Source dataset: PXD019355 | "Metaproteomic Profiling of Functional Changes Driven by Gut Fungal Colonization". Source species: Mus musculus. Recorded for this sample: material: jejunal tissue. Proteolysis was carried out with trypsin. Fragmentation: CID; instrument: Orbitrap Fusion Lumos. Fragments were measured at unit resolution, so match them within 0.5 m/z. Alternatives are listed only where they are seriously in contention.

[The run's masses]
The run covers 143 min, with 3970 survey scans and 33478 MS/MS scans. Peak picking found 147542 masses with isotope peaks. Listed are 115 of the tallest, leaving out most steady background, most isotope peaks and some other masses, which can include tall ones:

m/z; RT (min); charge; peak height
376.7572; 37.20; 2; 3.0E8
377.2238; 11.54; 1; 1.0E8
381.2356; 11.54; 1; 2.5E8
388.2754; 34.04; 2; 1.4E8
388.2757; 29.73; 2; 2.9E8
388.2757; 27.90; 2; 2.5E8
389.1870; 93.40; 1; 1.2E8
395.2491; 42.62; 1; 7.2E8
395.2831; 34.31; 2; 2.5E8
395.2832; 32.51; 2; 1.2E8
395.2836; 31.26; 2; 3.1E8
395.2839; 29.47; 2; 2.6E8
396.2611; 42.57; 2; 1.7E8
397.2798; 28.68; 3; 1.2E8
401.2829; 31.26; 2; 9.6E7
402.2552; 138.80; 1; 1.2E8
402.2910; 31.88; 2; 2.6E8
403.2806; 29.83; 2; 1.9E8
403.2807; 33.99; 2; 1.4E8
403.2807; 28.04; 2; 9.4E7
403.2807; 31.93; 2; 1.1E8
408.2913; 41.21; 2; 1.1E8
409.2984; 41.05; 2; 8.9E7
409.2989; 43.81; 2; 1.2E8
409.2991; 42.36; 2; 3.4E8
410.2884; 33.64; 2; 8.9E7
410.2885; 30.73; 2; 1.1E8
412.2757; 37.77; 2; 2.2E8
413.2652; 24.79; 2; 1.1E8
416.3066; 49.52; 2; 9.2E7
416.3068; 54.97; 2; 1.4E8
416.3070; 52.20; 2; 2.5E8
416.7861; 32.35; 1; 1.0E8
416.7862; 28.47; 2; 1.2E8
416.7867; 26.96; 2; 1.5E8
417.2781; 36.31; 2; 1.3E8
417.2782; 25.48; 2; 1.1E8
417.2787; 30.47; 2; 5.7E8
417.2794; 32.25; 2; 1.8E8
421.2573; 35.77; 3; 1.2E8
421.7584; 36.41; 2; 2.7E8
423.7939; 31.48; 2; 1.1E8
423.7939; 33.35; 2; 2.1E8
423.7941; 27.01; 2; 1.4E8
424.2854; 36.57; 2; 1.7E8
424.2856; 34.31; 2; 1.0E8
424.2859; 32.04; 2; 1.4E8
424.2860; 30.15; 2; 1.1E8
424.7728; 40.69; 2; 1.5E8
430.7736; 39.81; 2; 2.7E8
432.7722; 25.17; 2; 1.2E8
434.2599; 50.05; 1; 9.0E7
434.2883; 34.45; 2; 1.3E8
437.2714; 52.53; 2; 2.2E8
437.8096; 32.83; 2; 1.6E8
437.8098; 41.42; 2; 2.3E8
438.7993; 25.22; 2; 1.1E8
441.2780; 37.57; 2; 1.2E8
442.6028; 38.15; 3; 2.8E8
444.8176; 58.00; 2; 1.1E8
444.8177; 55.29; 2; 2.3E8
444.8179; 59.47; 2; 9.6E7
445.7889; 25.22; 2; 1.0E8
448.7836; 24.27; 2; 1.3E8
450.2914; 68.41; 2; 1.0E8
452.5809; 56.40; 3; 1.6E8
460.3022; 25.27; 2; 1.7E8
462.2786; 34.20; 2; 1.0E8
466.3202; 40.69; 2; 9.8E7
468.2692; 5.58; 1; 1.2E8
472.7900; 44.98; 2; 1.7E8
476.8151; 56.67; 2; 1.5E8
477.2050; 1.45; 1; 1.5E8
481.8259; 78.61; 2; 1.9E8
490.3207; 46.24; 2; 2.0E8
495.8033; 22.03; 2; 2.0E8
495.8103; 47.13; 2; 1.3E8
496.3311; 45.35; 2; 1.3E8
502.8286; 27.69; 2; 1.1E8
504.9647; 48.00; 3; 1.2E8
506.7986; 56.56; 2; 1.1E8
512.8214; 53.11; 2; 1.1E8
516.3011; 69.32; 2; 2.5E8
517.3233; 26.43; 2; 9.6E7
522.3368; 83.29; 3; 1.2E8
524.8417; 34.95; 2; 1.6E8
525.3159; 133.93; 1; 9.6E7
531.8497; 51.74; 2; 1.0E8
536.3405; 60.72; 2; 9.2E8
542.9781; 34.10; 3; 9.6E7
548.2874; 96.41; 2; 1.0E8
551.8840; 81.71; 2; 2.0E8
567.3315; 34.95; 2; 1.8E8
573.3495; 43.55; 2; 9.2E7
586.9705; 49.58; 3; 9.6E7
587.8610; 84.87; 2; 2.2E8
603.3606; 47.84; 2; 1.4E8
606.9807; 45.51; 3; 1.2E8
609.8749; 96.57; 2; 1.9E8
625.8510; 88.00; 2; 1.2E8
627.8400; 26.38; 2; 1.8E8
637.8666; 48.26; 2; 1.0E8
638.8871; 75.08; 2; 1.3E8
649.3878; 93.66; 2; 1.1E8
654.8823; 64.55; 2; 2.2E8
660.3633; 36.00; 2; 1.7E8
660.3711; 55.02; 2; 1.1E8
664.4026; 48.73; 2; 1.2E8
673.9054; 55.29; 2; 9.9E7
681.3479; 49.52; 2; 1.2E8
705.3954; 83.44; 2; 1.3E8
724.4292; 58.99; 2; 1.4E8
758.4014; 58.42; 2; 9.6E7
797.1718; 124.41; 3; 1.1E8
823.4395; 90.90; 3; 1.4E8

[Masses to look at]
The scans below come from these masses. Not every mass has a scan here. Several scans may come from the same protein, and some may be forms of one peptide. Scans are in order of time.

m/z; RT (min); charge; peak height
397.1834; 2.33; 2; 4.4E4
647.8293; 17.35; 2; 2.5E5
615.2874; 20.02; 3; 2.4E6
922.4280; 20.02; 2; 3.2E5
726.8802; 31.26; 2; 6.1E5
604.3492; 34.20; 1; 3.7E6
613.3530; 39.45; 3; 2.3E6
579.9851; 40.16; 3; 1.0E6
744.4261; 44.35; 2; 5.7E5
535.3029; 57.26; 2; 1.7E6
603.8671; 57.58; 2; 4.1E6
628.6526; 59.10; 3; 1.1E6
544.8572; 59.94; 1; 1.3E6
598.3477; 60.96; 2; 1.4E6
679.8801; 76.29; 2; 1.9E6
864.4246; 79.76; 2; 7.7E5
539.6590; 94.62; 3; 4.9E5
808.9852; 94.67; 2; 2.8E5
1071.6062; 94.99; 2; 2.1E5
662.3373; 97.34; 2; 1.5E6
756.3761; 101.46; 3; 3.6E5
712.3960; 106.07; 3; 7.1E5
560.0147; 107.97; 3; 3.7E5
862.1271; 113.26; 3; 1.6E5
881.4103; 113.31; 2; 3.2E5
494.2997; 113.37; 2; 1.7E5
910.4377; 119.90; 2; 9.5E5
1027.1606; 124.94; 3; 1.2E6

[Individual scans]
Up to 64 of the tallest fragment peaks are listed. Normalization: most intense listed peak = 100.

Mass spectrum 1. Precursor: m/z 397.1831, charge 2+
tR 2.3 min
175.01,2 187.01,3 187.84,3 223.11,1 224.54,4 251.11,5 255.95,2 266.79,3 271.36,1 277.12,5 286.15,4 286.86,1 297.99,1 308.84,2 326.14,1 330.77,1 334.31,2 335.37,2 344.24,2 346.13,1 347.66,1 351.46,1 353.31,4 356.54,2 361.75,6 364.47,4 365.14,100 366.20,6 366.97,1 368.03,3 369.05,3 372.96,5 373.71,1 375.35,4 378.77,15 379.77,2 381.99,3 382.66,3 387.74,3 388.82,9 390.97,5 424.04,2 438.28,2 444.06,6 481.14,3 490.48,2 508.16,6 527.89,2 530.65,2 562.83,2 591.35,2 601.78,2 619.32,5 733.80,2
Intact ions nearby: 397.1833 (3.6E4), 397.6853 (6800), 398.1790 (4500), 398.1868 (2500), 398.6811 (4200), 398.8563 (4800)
Proposed sequence: unidentified

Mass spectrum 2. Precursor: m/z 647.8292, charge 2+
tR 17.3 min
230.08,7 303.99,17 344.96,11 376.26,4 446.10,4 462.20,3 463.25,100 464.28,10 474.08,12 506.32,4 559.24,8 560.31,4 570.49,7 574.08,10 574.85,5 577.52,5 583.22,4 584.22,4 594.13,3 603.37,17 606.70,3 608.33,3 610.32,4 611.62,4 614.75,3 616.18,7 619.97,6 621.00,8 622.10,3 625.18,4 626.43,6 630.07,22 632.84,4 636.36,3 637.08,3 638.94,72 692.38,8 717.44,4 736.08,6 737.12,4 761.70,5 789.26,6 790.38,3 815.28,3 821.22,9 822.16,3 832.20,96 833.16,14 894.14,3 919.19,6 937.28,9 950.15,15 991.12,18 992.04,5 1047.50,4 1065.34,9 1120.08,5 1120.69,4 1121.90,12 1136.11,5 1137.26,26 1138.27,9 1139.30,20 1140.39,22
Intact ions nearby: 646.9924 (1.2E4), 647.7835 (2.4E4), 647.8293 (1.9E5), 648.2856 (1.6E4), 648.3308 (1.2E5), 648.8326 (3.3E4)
Proposed sequence: (+229.16)-DEENDSK(+229.16)
Posterior probability: 98%
Runners-up: none found
From: Cytoplasmic dynein 1 intermediate chain 2 (Dync1i2, O88487)
What each peak is:
m/z 344.96: b1
m/z 376.26: y1
m/z 463.25: y2
m/z 464.28: y2 iso1
m/z 474.08: b2
m/z 603.37: b3
m/z 638.94: precursor-H2O++
m/z 692.38: y4
m/z 815.28: b5-NH3
m/z 821.22: y5
m/z 822.16: y5 iso1
m/z 832.20: b5
m/z 833.16: b5 iso1
m/z 919.19: b6
m/z 950.15: y6

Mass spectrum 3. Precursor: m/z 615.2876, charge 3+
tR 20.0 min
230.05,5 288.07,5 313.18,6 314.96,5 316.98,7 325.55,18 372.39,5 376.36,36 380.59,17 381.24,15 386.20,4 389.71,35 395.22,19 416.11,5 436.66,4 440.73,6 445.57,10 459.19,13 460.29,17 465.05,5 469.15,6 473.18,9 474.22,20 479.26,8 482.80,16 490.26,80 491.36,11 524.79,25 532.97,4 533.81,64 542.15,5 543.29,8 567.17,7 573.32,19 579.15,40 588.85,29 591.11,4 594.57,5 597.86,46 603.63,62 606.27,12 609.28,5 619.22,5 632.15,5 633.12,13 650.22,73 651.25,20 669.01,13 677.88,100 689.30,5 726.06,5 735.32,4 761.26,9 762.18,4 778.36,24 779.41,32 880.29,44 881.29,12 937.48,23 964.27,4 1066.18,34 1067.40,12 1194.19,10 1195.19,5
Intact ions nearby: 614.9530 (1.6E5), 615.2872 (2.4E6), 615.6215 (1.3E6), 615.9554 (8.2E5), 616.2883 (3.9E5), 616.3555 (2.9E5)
Proposed sequence: (+229.16)-TQC(+57.02)C(+57.02)TGEQC(+57.02)NK(+229.16)
Posterior probability: 99%
Runners-up: none found
From: EP1 (Lypd8l, Q6YI28)
What each peak is:
m/z 325.55: y3++
m/z 376.36: y1
m/z 389.71: y4++
m/z 440.73: b5++
m/z 459.19: b2
m/z 460.29: b6-H2O++
m/z 469.15: b6++
m/z 473.18: y2-NH3
m/z 482.80: y6++
m/z 490.26: y2
m/z 491.36: y2 iso1
m/z 588.85: b8-H2O++
m/z 597.86: b8++
m/z 619.22: b3
m/z 650.22: y3
m/z 651.25: y3 iso1
m/z 669.01: b9-H2O++
m/z 677.88: b9++
m/z 761.26: b4-H2O or y4-NH3
m/z 778.36: y4
m/z 779.41: b4
m/z 880.29: b5
m/z 881.29: b5 iso1
m/z 937.48: b6
m/z 964.27: y6
m/z 1066.18: b7

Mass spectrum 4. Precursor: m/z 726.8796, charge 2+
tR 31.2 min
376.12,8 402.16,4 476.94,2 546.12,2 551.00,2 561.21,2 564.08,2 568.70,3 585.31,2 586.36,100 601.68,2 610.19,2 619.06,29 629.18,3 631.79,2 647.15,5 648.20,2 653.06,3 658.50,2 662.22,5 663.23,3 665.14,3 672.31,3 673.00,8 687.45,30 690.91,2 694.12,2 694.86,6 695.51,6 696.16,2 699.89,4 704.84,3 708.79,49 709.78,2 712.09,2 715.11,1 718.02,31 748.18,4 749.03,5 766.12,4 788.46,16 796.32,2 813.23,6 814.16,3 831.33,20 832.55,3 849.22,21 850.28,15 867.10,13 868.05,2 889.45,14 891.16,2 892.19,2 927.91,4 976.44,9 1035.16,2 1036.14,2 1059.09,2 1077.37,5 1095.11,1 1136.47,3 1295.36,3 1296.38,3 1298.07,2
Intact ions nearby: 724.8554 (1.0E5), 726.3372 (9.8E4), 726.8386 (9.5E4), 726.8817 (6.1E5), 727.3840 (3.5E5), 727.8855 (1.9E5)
Proposed sequence: TNTC(+57.02)STTTPLK(+229.16)
Posterior probability: 99%
Runners-up: none found
From: EP1 (Lypd8l, Q6YI28)
What each peak is:
m/z 376.12: y1
m/z 564.08: b5
m/z 568.70: y8++
m/z 586.36: y3
m/z 619.06: y9++
m/z 647.15: b6-H2O
m/z 665.14: b6
m/z 687.45: y4
m/z 718.02: precursor-H2O++
m/z 748.18: b7-H2O
m/z 749.03: b7-NH3
m/z 766.12: b7
m/z 788.46: y5
m/z 849.22: b8-H2O
m/z 867.10: b8
m/z 868.05: b8 iso1
m/z 889.45: y6
m/z 976.44: y7
m/z 1077.37: b10
m/z 1136.47: y8

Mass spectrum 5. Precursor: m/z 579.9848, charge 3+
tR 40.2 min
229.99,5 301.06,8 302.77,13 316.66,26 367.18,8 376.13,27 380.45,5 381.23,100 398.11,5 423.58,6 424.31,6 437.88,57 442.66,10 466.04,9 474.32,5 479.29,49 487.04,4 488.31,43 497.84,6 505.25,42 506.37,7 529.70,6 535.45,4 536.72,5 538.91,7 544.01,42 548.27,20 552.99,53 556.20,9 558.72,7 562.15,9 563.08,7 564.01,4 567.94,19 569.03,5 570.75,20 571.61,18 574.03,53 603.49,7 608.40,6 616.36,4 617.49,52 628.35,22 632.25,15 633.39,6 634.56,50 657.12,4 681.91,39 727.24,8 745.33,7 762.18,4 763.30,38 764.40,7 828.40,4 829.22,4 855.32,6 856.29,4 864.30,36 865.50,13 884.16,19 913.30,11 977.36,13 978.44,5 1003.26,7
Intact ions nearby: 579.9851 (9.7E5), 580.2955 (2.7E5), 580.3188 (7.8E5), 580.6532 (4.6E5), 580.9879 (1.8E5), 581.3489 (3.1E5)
Proposed sequence: (+229.16)-APPHELTEEEK(+229.16)
Posterior probability: 99%
Runners-up: none found
From: Cytoplasmic dynein 1 intermediate chain 2 (Dync1i2, O88487)
What each peak is:
m/z 301.06: b1
m/z 316.66: b4++
m/z 376.13: y1
m/z 381.23: b5++
m/z 398.11: b2
m/z 437.88: b6++
m/z 479.29: b7-H2O++
m/z 488.31: b7++
m/z 505.25: y2
m/z 506.37: y2 iso1
m/z 552.99: b8++
m/z 574.03: precursor-H2O+++
m/z 617.49: b9++
m/z 632.25: b4
m/z 633.39: b4 iso1
m/z 681.91: b10++
m/z 745.33: y4-H2O
m/z 763.30: y4
m/z 764.40: y4 iso1
m/z 864.30: y5
m/z 865.50: y5 iso1
m/z 977.36: y6
m/z 978.44: y6 iso1

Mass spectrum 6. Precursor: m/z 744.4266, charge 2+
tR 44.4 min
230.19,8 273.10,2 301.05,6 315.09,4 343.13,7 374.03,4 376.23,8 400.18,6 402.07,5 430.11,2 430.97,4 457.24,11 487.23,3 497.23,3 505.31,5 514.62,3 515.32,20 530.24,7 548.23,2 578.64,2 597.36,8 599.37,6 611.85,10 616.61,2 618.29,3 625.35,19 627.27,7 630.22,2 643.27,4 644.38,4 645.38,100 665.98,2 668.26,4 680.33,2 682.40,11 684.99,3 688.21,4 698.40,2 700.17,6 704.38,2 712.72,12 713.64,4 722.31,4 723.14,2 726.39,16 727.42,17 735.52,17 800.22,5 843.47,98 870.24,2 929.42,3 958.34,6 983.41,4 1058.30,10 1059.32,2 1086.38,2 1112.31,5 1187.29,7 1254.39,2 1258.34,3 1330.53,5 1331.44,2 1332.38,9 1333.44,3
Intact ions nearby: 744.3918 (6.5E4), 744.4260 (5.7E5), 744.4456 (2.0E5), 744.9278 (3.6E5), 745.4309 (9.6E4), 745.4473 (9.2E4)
Proposed sequence: (+229.16)-ATQDPQIEK(+229.16)
Posterior probability: 99%
Runners-up: none found
From: Estradiol 17-beta-dehydrogenase 11 (Hsd17b11, Q9EQ06)
What each peak is:
m/z 273.10: a1
m/z 301.05: b1
m/z 376.23: y1
m/z 402.07: b2
m/z 487.23: y2-H2O
m/z 505.31: y2
m/z 530.24: b3
m/z 618.29: y3
m/z 627.27: b4-H2O
m/z 645.38: b4
m/z 735.52: precursor-H2O++
m/z 843.47: y5
m/z 870.24: b6
m/z 958.34: y6
m/z 983.41: b7

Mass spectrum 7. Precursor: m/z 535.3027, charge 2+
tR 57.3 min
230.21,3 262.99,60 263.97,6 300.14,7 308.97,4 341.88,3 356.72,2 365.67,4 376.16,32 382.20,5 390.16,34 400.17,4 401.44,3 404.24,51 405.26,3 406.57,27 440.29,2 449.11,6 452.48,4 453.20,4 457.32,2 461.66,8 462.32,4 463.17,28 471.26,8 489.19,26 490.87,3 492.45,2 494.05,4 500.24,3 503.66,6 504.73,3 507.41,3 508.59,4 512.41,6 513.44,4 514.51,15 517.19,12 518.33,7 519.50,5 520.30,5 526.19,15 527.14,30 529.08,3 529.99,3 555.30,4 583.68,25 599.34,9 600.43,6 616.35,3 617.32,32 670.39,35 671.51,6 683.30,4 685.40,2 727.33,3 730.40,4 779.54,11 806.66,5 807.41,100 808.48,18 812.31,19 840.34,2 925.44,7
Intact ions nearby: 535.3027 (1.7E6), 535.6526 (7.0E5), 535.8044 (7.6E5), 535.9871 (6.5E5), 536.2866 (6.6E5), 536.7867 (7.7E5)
Proposed sequence: (+229.16)-LGAQAHPF
Posterior probability: 95%
Runners-up: none found
From: Estradiol 17-beta-dehydrogenase 11 (Hsd17b11, Q9EQ06)
What each peak is:
m/z 262.99: y2
m/z 404.24: b6++
m/z 471.26: y4 or b3
m/z 526.19: precursor-H2O++
m/z 599.34: b4 or y5
m/z 670.39: y6 or b5
m/z 727.33: y7
m/z 807.41: b6
m/z 808.48: b6 iso1

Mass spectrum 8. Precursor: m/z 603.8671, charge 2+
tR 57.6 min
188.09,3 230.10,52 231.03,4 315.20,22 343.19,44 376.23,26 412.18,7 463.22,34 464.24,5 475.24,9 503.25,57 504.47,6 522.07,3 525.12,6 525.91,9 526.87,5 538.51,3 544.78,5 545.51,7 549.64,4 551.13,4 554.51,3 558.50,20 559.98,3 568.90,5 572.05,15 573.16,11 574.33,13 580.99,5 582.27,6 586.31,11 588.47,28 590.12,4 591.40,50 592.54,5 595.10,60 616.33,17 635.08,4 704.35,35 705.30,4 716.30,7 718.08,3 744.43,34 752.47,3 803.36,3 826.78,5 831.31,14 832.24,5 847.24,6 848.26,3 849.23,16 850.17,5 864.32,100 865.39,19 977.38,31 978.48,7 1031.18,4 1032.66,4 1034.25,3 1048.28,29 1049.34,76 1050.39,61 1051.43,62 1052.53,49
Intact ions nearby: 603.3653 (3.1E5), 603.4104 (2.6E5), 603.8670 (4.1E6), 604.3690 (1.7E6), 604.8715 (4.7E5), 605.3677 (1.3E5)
Proposed sequence: (+229.16)-LC(+57.02)ASGIK(+229.16)
Posterior probability: 85%
Runners-up: anything else, probability 15%
From: T-cell antigen CD7 (Cd7, P50283)
What each peak is:
m/z 315.20: a1
m/z 343.19: b1
m/z 376.23: y1
m/z 475.24: a2
m/z 503.25: b2
m/z 574.33: b3
m/z 595.10: precursor-H2O++
m/z 616.33: y4-NH3
m/z 704.35: y5
m/z 705.30: y5 iso1
m/z 831.31: b6
m/z 832.24: b6 iso1
m/z 864.32: y6
m/z 865.39: y6 iso1

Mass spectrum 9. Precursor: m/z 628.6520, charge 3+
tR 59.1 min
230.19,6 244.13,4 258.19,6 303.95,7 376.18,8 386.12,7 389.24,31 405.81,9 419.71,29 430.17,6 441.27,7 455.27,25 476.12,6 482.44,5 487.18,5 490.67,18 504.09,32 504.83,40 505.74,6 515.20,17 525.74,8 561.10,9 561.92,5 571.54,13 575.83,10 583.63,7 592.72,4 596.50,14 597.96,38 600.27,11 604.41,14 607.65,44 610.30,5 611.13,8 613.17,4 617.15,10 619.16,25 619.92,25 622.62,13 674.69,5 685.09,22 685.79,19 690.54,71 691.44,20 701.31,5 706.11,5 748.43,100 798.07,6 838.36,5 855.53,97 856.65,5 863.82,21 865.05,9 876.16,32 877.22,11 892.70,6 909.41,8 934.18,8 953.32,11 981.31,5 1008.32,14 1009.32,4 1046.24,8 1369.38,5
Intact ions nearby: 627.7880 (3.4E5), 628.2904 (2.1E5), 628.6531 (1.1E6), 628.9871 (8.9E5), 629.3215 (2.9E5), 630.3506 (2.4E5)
Proposed sequence: (+229.16)-REPPEAVWADDVDR
Posterior probability: 99%
Runners-up: none found
From: Pyruvate kinase PKLR (Pklr, P53657)
What each peak is:
m/z 258.19: b2++
m/z 386.12: b1
m/z 389.24: y3
m/z 419.71: b5++
m/z 455.27: b6++
m/z 504.09: y4
m/z 504.83: b7++
m/z 515.20: b2
m/z 597.96: b8++
m/z 619.16: y5
m/z 622.62: precursor-H2O+++
m/z 685.09: y12++
m/z 690.54: b10++ or y6
m/z 748.43: b11++
m/z 798.07: b12++
m/z 838.36: b5
m/z 855.53: b13++
m/z 876.16: y7
m/z 877.22: y7 iso1
m/z 909.41: b6
m/z 1008.32: b7
m/z 1009.32: b7 iso1
m/z 1046.24: y9
m/z 1369.38: y12

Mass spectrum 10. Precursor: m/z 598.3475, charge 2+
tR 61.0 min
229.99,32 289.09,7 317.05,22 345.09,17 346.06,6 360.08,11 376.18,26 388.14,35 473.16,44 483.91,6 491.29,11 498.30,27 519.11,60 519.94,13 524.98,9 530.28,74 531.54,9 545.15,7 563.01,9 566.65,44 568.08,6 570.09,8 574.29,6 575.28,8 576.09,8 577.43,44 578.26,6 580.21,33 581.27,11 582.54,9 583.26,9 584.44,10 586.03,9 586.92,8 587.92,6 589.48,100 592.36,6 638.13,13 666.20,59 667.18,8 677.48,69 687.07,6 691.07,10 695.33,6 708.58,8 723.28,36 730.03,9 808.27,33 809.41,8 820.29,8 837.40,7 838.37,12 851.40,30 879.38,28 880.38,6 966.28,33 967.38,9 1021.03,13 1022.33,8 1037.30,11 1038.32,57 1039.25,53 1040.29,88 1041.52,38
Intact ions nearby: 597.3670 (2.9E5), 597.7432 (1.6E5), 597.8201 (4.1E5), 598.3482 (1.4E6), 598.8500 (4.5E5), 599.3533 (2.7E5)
Proposed sequence: (+229.16)-SAMFGPK(+229.16)
Posterior probability: 99%
Runners-up: none found
From: Cysteine-rich protein 1 (Crip1, P63254)
What each peak is:
m/z 289.09: a1
m/z 317.05: b1
m/z 360.08: a2
m/z 376.18: y1
m/z 388.14: b2
m/z 473.16: y2
m/z 491.29: a3
m/z 519.11: b3
m/z 519.94: b3 iso1
m/z 530.28: y3
m/z 589.48: precursor-H2O++
m/z 666.20: b4
m/z 667.18: b4 iso1
m/z 677.48: y4
m/z 695.33: a5
m/z 723.28: b5
m/z 808.27: y5
m/z 809.41: y5 iso1
m/z 820.29: b6
m/z 879.38: y6
m/z 880.38: y6 iso1

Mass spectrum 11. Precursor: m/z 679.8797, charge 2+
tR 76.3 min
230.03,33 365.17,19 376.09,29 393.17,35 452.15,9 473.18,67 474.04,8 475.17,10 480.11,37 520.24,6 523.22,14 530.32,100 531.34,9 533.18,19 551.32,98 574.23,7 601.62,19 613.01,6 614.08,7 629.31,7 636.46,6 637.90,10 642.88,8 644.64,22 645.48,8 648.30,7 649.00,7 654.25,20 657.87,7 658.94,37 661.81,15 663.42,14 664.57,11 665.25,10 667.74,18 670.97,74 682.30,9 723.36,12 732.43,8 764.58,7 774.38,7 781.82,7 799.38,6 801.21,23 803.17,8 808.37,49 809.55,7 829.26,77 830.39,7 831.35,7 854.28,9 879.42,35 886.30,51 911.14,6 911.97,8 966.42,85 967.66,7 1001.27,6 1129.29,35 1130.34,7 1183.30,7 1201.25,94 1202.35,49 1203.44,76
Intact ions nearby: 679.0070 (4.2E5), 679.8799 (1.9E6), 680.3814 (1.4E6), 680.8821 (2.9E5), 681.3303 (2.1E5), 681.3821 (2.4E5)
Against scan 10, the neutral mass is about 163.06 Da heavier. Shared peaks include scan 10's y1, y2, y3, y5 and y6. Shifted by that mass: scan 10's b1 to 480.11 (b2 here), b2 to 551.32 (b3 here), b3 to 682.30 (b4 here), b4 to 829.26 (b5 here), b5 to 886.30 (b6 here).
Proposed sequence: (+229.16)-YSAMFGPK(+229.16)
Posterior probability: 99%
Runners-up: none found
From: Cysteine-rich protein 1 (Crip1, P63254)
What each peak is:
m/z 365.17: a1
m/z 376.09: y1
m/z 393.17: b1
m/z 452.15: a2
m/z 473.18: y2
m/z 474.04: y2 iso1
m/z 480.11: b2
m/z 523.22: a3
m/z 530.32: y3
m/z 531.34: y3 iso1
m/z 533.18: b3-H2O
m/z 551.32: b3
m/z 654.25: a4
m/z 670.97: precursor-H2O++
m/z 682.30: b4
m/z 808.37: y5
m/z 809.55: y5 iso1
m/z 829.26: b5
m/z 830.39: b5 iso1
m/z 879.42: y6
m/z 886.30: b6
m/z 966.42: y7

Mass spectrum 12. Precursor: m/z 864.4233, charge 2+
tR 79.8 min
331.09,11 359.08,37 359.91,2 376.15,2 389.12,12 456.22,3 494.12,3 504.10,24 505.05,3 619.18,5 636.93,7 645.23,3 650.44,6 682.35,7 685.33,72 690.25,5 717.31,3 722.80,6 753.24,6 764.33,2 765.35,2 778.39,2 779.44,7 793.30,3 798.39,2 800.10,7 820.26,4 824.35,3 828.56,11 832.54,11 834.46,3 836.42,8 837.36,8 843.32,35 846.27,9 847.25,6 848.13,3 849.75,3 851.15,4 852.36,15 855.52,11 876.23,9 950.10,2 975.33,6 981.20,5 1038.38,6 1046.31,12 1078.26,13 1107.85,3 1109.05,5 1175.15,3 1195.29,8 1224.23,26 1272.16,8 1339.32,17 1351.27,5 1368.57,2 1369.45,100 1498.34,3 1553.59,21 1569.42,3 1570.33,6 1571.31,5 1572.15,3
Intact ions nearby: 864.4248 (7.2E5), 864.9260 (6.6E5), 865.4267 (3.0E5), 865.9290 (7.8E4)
Against scan 9, the neutral mass is about 156.10 Da lighter. The peaks in common include that scan's y3, y4, y5, y7, y9, y12 and y12++. Shifted by that mass: scan 9's b2 to 359.08 (b1 here), b5 to 682.35 (b4 here), b6 to 753.24 (b5 here), b7 to 852.36 (b6 here).
Proposed sequence: (+229.16)-EPPEAVWADDVDR
Posterior probability: 99%
Runners-up: none found
From: Pyruvate kinase PKLR (Pklr, P53657)
What each peak is:
m/z 331.09: a1
m/z 359.08: b1
m/z 359.91: b1 iso1
m/z 389.12: y3
m/z 456.22: b2
m/z 504.10: y4
m/z 505.05: y4 iso1
m/z 619.18: y5
m/z 682.35: b4
m/z 685.33: y12++
m/z 690.25: y6
m/z 753.24: b5
m/z 824.35: a6
m/z 834.46: b6-H2O
m/z 852.36: b6
m/z 855.52: precursor-H2O++
m/z 876.23: y7
m/z 975.33: y8
m/z 1038.38: b7
m/z 1046.31: y9
m/z 1339.32: b10
m/z 1369.45: y12
m/z 1553.59: b12

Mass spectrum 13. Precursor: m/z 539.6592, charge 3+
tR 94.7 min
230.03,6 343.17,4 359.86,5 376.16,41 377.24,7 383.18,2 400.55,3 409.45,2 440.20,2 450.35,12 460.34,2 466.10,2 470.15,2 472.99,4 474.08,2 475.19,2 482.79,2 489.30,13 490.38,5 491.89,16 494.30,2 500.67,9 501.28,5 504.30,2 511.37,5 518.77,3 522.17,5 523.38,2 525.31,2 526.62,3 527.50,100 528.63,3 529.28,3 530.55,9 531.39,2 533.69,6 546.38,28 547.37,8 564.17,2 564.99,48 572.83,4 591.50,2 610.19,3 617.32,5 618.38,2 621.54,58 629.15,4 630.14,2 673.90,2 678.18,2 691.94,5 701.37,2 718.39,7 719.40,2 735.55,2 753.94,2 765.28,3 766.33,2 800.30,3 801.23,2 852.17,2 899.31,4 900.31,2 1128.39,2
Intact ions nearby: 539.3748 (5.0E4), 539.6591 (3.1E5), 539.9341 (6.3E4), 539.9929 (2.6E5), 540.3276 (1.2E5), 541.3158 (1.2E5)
Proposed sequence: (+229.16)-DIDQVVTAGLK(+229.16)
Posterior probability: 99%
Runners-up: none found
From: Glutathione hydrolase 1 proenzyme (Ggt1, Q60928)
What each peak is:
m/z 359.86: y5++
m/z 376.16: y1
m/z 377.24: y1 iso1
m/z 450.35: b6++
m/z 489.30: y2
m/z 490.38: y2 iso1
m/z 491.89: b7-H2O++
m/z 500.67: b7++
m/z 527.50: b8-H2O++
m/z 529.28: y3-NH3
m/z 546.38: y3
m/z 547.37: y3 iso1
m/z 564.99: b9++
m/z 617.32: y4
m/z 618.38: y4 iso1
m/z 621.54: b10++
m/z 718.39: y5
m/z 719.40: y5 iso1
m/z 800.30: b5

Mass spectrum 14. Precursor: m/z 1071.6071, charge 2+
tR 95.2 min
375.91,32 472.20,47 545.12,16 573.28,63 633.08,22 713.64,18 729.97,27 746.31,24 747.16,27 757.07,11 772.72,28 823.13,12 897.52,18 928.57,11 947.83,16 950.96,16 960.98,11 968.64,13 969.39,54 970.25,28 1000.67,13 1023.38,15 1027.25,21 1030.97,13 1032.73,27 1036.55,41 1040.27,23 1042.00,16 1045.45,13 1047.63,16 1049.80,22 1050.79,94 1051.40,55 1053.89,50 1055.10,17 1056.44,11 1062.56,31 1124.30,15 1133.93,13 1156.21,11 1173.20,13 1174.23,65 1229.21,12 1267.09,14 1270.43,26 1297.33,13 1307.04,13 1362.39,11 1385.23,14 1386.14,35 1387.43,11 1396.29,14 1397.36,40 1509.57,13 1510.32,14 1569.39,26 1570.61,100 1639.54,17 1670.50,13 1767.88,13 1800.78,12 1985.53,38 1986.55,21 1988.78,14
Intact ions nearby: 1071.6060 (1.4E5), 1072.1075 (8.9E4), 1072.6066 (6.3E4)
Proposed sequence: (+229.16)-LETPSPDTNLVLEQK(+229.16)
Posterior probability: 98%
Runners-up: none found
From: EP1 (Lypd8l, Q6YI28)
What each peak is:
m/z 375.91: y1
m/z 472.20: b2
m/z 545.12: a3
m/z 573.28: b3
m/z 633.08: y3
m/z 746.31: y4
m/z 757.07: b5
m/z 969.39: b7
m/z 970.25: b7 iso1
m/z 1062.56: precursor-H2O++
m/z 1297.33: b10
m/z 1509.57: b12

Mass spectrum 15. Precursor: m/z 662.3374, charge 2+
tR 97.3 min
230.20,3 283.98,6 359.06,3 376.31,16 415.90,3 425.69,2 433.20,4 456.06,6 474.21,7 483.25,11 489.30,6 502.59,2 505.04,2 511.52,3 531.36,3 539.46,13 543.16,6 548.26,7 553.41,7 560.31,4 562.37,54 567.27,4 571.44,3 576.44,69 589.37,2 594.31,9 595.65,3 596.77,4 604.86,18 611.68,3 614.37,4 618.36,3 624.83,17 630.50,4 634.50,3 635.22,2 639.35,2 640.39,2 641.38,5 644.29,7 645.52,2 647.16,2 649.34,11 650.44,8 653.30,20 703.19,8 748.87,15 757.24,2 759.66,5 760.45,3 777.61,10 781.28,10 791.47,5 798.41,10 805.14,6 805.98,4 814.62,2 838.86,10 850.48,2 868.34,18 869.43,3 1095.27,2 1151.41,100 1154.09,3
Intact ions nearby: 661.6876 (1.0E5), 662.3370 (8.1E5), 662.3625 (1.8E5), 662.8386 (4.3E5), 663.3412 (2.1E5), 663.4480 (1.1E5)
Proposed sequence: (+229.16)-HWLDSPWPG
Posterior probability: 99%
Runners-up: none found
From: 2-oxoglutarate dehydrogenase complex component E1 (Ogdh, Q60597)
What each peak is:
m/z 359.06: y3
m/z 456.06: y4
m/z 483.25: b6++
m/z 543.16: y5
m/z 576.44: b7++
m/z 624.83: b8++
m/z 653.30: precursor-H2O++
m/z 781.28: b4
m/z 868.34: b5
m/z 869.43: b5 iso1
m/z 1151.41: b7

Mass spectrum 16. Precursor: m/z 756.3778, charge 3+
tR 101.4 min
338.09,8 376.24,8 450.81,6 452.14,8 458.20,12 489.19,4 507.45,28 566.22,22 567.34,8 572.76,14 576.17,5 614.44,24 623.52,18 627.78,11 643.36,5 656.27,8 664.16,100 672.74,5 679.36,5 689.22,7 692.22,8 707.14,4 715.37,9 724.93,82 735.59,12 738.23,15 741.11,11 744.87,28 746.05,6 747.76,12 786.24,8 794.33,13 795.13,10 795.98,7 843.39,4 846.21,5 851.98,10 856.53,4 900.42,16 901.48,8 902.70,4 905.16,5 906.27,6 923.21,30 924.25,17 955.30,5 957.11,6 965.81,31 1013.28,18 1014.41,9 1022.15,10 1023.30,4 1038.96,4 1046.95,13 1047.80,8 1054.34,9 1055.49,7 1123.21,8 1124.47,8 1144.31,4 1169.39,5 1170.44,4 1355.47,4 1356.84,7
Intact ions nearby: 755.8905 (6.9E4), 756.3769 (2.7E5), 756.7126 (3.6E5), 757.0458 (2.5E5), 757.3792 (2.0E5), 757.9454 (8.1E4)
Proposed sequence: (+229.16)-DIQEAGGIMTVEDLNNYR
Posterior probability: 99%
Runners-up: none found
From: Glutathione hydrolase 1 proenzyme (Ggt1, Q60928)
What each peak is:
m/z 338.09: y2
m/z 452.14: y3
m/z 458.20: b2
m/z 507.45: b8++
m/z 566.22: y4
m/z 567.34: y4 iso1
m/z 572.76: b9++
m/z 614.44: b10-H2O++
m/z 623.52: b10++
m/z 627.78: y10++
m/z 664.16: b11-H2O++
m/z 672.74: b11++
m/z 679.36: y5
m/z 715.37: b4
m/z 741.11: y13++
m/z 794.33: y6
m/z 843.39: b6
m/z 900.42: b7
m/z 901.48: b7 iso1
m/z 906.27: y7-NH3
m/z 923.21: y7
m/z 924.25: y7 iso1
m/z 965.81: b16++
m/z 1046.95: b17++

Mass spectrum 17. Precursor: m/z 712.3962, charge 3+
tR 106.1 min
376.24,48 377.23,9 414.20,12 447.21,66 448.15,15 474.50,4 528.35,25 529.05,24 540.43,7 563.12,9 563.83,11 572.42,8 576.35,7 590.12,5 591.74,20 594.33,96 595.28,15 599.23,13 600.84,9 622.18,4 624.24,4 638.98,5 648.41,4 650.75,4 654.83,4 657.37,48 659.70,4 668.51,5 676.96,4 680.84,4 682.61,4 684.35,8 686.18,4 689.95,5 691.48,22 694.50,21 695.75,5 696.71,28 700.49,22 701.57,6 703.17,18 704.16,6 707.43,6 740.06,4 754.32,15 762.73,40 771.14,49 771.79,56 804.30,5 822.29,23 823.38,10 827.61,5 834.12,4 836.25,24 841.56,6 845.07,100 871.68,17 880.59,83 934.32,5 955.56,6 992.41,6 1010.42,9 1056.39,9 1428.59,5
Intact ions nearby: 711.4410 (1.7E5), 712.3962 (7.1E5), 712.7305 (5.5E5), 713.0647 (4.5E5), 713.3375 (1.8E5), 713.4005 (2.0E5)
Proposed sequence: (+229.16)-ALNPESNTSGLDIFAK(+229.16)
Posterior probability: 99%
Runners-up: none found
From: Chloride intracellular channel protein 1 (Clic1, Q9Z1Q5)
What each peak is:
m/z 376.24: y1
m/z 377.23: y1 iso1
m/z 414.20: b2
m/z 447.21: y2
m/z 448.15: y2 iso1
m/z 528.35: b3
m/z 529.05: b8++
m/z 540.43: y8++
m/z 563.12: b9-H2O++
m/z 572.42: b9++
m/z 576.35: y3-H2O
m/z 591.74: b10-H2O++
m/z 594.33: y3
m/z 595.28: y3 iso1
m/z 600.84: b10++
m/z 657.37: b11++
m/z 691.48: y11++
m/z 707.43: y4
m/z 754.32: b5
m/z 771.79: b13++
m/z 822.29: y5
m/z 845.07: b14++
m/z 880.59: b15++
m/z 955.56: b7
m/z 992.41: y7
m/z 1056.39: b8
m/z 1428.59: b12

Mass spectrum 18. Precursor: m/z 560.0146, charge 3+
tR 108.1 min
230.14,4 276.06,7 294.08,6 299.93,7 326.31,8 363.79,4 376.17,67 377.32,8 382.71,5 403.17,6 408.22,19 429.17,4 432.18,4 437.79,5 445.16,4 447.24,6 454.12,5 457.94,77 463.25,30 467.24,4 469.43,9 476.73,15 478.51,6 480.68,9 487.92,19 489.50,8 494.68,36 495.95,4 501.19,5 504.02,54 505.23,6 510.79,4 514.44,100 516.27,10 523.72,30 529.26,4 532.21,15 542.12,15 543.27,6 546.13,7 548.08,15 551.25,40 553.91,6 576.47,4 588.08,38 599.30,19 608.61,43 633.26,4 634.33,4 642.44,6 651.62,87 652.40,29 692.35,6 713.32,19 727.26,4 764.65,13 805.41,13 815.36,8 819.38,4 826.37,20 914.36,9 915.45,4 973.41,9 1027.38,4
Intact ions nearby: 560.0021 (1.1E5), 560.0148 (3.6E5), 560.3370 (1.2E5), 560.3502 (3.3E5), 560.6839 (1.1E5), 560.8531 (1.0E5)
Proposed sequence: (+229.16)-ATLASAAVLFQK(+229.16)
Posterior probability: 75%
Runners-up: anything else, probability 25%
From: Phenazine biosynthesis-like domain-containing protein 2 (Pbld2, Q9CXN7), if the peptide is right
What each peak is:
m/z 376.17: y1
m/z 377.32: y1 iso1
m/z 408.22: b7++
m/z 457.94: b8++
m/z 514.44: b9++
m/z 588.08: b10++
m/z 651.62: y3
m/z 764.65: y4
m/z 815.36: b7
m/z 914.36: b8
m/z 915.45: b8 iso1

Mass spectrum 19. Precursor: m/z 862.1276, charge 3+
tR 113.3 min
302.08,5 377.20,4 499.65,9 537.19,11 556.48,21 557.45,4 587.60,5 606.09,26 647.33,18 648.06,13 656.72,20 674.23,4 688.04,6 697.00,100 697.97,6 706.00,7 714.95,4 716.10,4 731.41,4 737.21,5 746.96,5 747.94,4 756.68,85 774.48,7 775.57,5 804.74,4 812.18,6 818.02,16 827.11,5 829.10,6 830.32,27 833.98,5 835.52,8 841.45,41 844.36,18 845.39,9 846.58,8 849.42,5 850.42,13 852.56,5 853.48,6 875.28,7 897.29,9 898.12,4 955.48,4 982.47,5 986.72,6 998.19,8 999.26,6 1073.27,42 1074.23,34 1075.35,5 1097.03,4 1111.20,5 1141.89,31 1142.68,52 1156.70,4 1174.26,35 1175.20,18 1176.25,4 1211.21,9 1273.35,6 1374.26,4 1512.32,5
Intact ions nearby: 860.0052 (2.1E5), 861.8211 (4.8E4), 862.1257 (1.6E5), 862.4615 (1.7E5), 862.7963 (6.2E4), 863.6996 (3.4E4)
Proposed sequence: (+229.16)-VLLEAGEGLVTVTPTTGSDGRPDA
Posterior probability: 90%
Runners-up: none found
From: Dipeptidyl peptidase 3 (Dpp3, Q99KK7)
What each peak is:
m/z 302.08: y3
m/z 499.65: b8++
m/z 537.19: b3-H2O or y11++
m/z 556.48: b9++
m/z 587.60: y12++
m/z 697.00: b12-H2O++
m/z 706.00: b12++
m/z 756.68: b13++
m/z 804.74: b14++
m/z 812.18: b6
m/z 875.28: y9
m/z 897.29: b16-H2O++ or b16-NH3++
m/z 998.19: b8
m/z 999.26: b8 iso1
m/z 1073.27: y11
m/z 1074.23: y11 iso1
m/z 1141.89: b21++
m/z 1174.26: y12
m/z 1175.20: y12 iso1
m/z 1273.35: y13
m/z 1374.26: y14

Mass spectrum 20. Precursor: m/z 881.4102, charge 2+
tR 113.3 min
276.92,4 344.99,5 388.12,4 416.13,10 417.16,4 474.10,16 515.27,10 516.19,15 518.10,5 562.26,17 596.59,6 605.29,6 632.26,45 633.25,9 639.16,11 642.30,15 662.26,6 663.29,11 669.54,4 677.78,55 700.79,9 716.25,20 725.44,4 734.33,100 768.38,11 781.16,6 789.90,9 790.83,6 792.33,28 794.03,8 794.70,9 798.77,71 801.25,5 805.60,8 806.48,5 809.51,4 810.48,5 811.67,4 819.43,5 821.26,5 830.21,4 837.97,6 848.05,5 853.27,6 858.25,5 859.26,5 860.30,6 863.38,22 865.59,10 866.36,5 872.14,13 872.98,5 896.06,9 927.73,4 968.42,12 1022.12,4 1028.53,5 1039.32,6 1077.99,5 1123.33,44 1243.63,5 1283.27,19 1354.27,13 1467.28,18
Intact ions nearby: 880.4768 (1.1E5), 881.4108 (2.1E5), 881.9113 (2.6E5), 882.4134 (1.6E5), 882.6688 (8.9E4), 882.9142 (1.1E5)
Proposed sequence: (+229.16)-GC(+57.02)ASYQNLC(+57.02)ALEF
Posterior probability: 99%
Runners-up: none found
From: EP1 (Lypd8l, Q6YI28)
What each peak is:
m/z 276.92: y2-H2O
m/z 518.10: b3
m/z 639.16: y5
m/z 768.38: b5
m/z 848.05: y7-H2O
m/z 872.14: precursor-H2O++
m/z 896.06: b6
m/z 1123.33: b8
m/z 1283.27: b9
m/z 1354.27: b10
m/z 1467.28: b11

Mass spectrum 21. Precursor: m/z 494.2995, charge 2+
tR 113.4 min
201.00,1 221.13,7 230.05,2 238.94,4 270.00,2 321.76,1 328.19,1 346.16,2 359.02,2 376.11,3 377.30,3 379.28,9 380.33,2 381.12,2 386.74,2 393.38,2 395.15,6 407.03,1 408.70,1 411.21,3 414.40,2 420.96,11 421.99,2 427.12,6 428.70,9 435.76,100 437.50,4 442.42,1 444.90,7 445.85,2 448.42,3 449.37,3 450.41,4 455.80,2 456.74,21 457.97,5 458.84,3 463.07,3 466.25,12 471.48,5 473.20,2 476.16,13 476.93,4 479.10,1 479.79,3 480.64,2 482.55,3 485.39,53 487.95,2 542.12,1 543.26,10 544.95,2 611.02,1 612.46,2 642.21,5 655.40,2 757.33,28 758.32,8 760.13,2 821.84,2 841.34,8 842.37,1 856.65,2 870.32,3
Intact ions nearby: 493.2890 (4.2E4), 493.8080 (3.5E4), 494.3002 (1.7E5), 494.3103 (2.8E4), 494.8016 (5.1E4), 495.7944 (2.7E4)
Proposed sequence: (+229.16)-DVVVDLV
Posterior probability: 90%
Runners-up: none found
From: 2-oxoglutarate dehydrogenase complex component E1 (Ogdh, Q60597)
What each peak is:
m/z 485.39: precursor-H2O++
m/z 543.26: b3
m/z 642.21: b4
m/z 757.33: b5
m/z 758.32: b5 iso1
m/z 870.32: b6

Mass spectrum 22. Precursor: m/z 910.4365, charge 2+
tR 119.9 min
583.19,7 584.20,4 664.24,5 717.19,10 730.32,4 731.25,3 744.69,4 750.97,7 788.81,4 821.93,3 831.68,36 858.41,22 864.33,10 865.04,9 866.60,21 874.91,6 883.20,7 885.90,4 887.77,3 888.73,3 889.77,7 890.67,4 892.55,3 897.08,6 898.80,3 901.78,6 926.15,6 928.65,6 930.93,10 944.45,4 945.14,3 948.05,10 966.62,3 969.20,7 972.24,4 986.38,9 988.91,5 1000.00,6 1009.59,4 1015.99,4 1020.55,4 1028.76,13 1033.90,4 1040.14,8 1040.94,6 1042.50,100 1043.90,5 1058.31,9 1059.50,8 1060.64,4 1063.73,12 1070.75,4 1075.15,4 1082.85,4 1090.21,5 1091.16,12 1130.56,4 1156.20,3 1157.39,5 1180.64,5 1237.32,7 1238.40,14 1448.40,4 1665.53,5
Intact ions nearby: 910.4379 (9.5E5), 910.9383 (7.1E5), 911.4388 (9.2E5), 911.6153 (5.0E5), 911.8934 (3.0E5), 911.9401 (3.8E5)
Proposed sequence: (+229.16)-WFTPEAEFPLC(+57.02)GH
Posterior probability: 35%
Runners-up: anything else, probability 65%
From: Phenazine biosynthesis-like domain-containing protein 2 (Pbld2, Q9CXN7), if the peptide is right
What each peak is:
m/z 583.19: y5
m/z 664.24: b3
m/z 730.32: y6

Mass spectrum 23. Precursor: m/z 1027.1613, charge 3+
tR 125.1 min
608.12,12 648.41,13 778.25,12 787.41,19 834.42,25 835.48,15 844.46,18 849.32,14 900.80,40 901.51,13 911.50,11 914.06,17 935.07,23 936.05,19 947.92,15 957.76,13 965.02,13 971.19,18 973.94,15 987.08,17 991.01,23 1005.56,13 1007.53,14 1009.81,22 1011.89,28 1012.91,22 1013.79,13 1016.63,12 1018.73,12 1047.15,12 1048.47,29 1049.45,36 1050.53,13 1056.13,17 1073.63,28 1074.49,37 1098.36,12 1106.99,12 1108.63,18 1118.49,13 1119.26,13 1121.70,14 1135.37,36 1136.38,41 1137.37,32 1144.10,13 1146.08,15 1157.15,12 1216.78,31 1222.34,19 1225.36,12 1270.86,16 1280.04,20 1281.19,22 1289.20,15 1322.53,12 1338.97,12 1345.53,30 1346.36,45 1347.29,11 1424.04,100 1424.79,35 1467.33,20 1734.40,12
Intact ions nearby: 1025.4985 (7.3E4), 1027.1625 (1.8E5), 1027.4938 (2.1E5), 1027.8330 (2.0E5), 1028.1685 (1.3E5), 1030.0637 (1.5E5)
Proposed sequence: (+229.16)-VLDNYLTSPLPEEVDETSAEDEGISQ
Posterior probability: 90%
Runners-up: none found
From: Chloride intracellular channel protein 1 (Clic1, Q9Z1Q5)
What each peak is:
m/z 834.42: b5
m/z 835.48: b5 iso1
m/z 900.80: b14++
m/z 935.07: y9
m/z 957.76: b15++
m/z 1048.47: b7
m/z 1118.49: b8-NH3
m/z 1135.37: b8
m/z 1216.78: b20++
m/z 1338.97: b22++
m/z 1345.53: b10
m/z 1424.04: b24++
m/z 1467.33: b25++
m/z 1734.40: y16

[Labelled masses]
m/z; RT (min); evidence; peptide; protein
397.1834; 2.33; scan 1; no label; -
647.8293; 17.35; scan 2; (+229.16)-DEENDSK(+229.16); Dync1i2
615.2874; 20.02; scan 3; (+229.16)-TQC(+57.02)C(+57.02)TGEQC(+57.02)NK(+229.16); Lypd8l
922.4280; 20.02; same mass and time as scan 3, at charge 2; (+229.16)-TQC(+57.02)C(+57.02)TGEQC(+57.02)NK(+229.16); Lypd8l
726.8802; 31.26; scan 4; TNTC(+57.02)STTTPLK(+229.16); Lypd8l
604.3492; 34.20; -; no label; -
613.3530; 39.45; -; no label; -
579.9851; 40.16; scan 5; (+229.16)-APPHELTEEEK(+229.16); Dync1i2
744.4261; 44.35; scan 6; (+229.16)-ATQDPQIEK(+229.16); Hsd17b11
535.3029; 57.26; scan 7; (+229.16)-LGAQAHPF; Hsd17b11
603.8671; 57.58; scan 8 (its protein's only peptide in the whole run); (+229.16)-LC(+57.02)ASGIK(+229.16); Cd7 (rests on one peptide)
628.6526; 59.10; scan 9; (+229.16)-REPPEAVWADDVDR; Pklr
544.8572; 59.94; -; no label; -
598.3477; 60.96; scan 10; (+229.16)-SAMFGPK(+229.16); Crip1
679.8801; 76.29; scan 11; (+229.16)-YSAMFGPK(+229.16); Crip1
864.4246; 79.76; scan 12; (+229.16)-EPPEAVWADDVDR; Pklr
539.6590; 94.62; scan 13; (+229.16)-DIDQVVTAGLK(+229.16); Ggt1
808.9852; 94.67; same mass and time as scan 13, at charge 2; (+229.16)-DIDQVVTAGLK(+229.16); Ggt1
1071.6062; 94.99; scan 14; (+229.16)-LETPSPDTNLVLEQK(+229.16); Lypd8l
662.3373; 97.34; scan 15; (+229.16)-HWLDSPWPG; Ogdh
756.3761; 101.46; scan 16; (+229.16)-DIQEAGGIMTVEDLNNYR; Ggt1
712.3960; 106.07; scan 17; (+229.16)-ALNPESNTSGLDIFAK(+229.16); Clic1
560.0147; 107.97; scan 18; (+229.16)-ATLASAAVLFQK(+229.16) (uncertain); Pbld2, if the peptide is right
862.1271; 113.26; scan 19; (+229.16)-VLLEAGEGLVTVTPTTGSDGRPDA; Dpp3
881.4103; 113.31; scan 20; (+229.16)-GC(+57.02)ASYQNLC(+57.02)ALEF; Lypd8l
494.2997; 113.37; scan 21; (+229.16)-DVVVDLV; Ogdh
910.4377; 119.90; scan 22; (+229.16)-WFTPEAEFPLC(+57.02)GH (only a guess); Pbld2, if the peptide is right
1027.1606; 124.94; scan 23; (+229.16)-VLDNYLTSPLPEEVDETSAEDEGISQ; Clic1

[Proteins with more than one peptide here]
- Scans 2 and 5: 2 peptides of Cytoplasmic dynein 1 intermediate chain 2 (Dync1i2, O88487). These scans cover residues 170-187 of its 612 residues.
- Scans 3, 4, 14 and 20: 4 peptides of EP1 (Lypd8l, Q6YI28). These scans cover residues 59-86, 100-110 and 135-145 of its 220 residues.
- Scans 6 and 7: 2 peptides of Estradiol 17-beta-dehydrogenase 11 (Hsd17b11, Q9EQ06). These scans cover residues 83-90 and 131-139 of its 298 residues.
- Scans 9 and 12: 2 peptides of Pyruvate kinase PKLR (Pklr, P53657). These scans cover residues 518-531 of its 574 residues.
- Scans 10 and 11: 2 peptides of Cysteine-rich protein 1 (Crip1, P63254). These scans cover residues 57-64 of its 77 residues.
- Scans 13 and 16: 2 peptides of Glutathione hydrolase 1 proenzyme (Ggt1, Q60928). These scans cover residues 239-256 and 517-527 of its 568 residues.
- Scans 15 and 21: 2 peptides of 2-oxoglutarate dehydrogenase complex component E1 (Ogdh, Q60597). These scans cover residues 500-506 and 583-591 of its 1023 residues.
- Scans 17 and 23: 2 peptides of Chloride intracellular channel protein 1 (Clic1, Q9Z1Q5). These scans cover residues 98-113 and 139-164 of its 241 residues.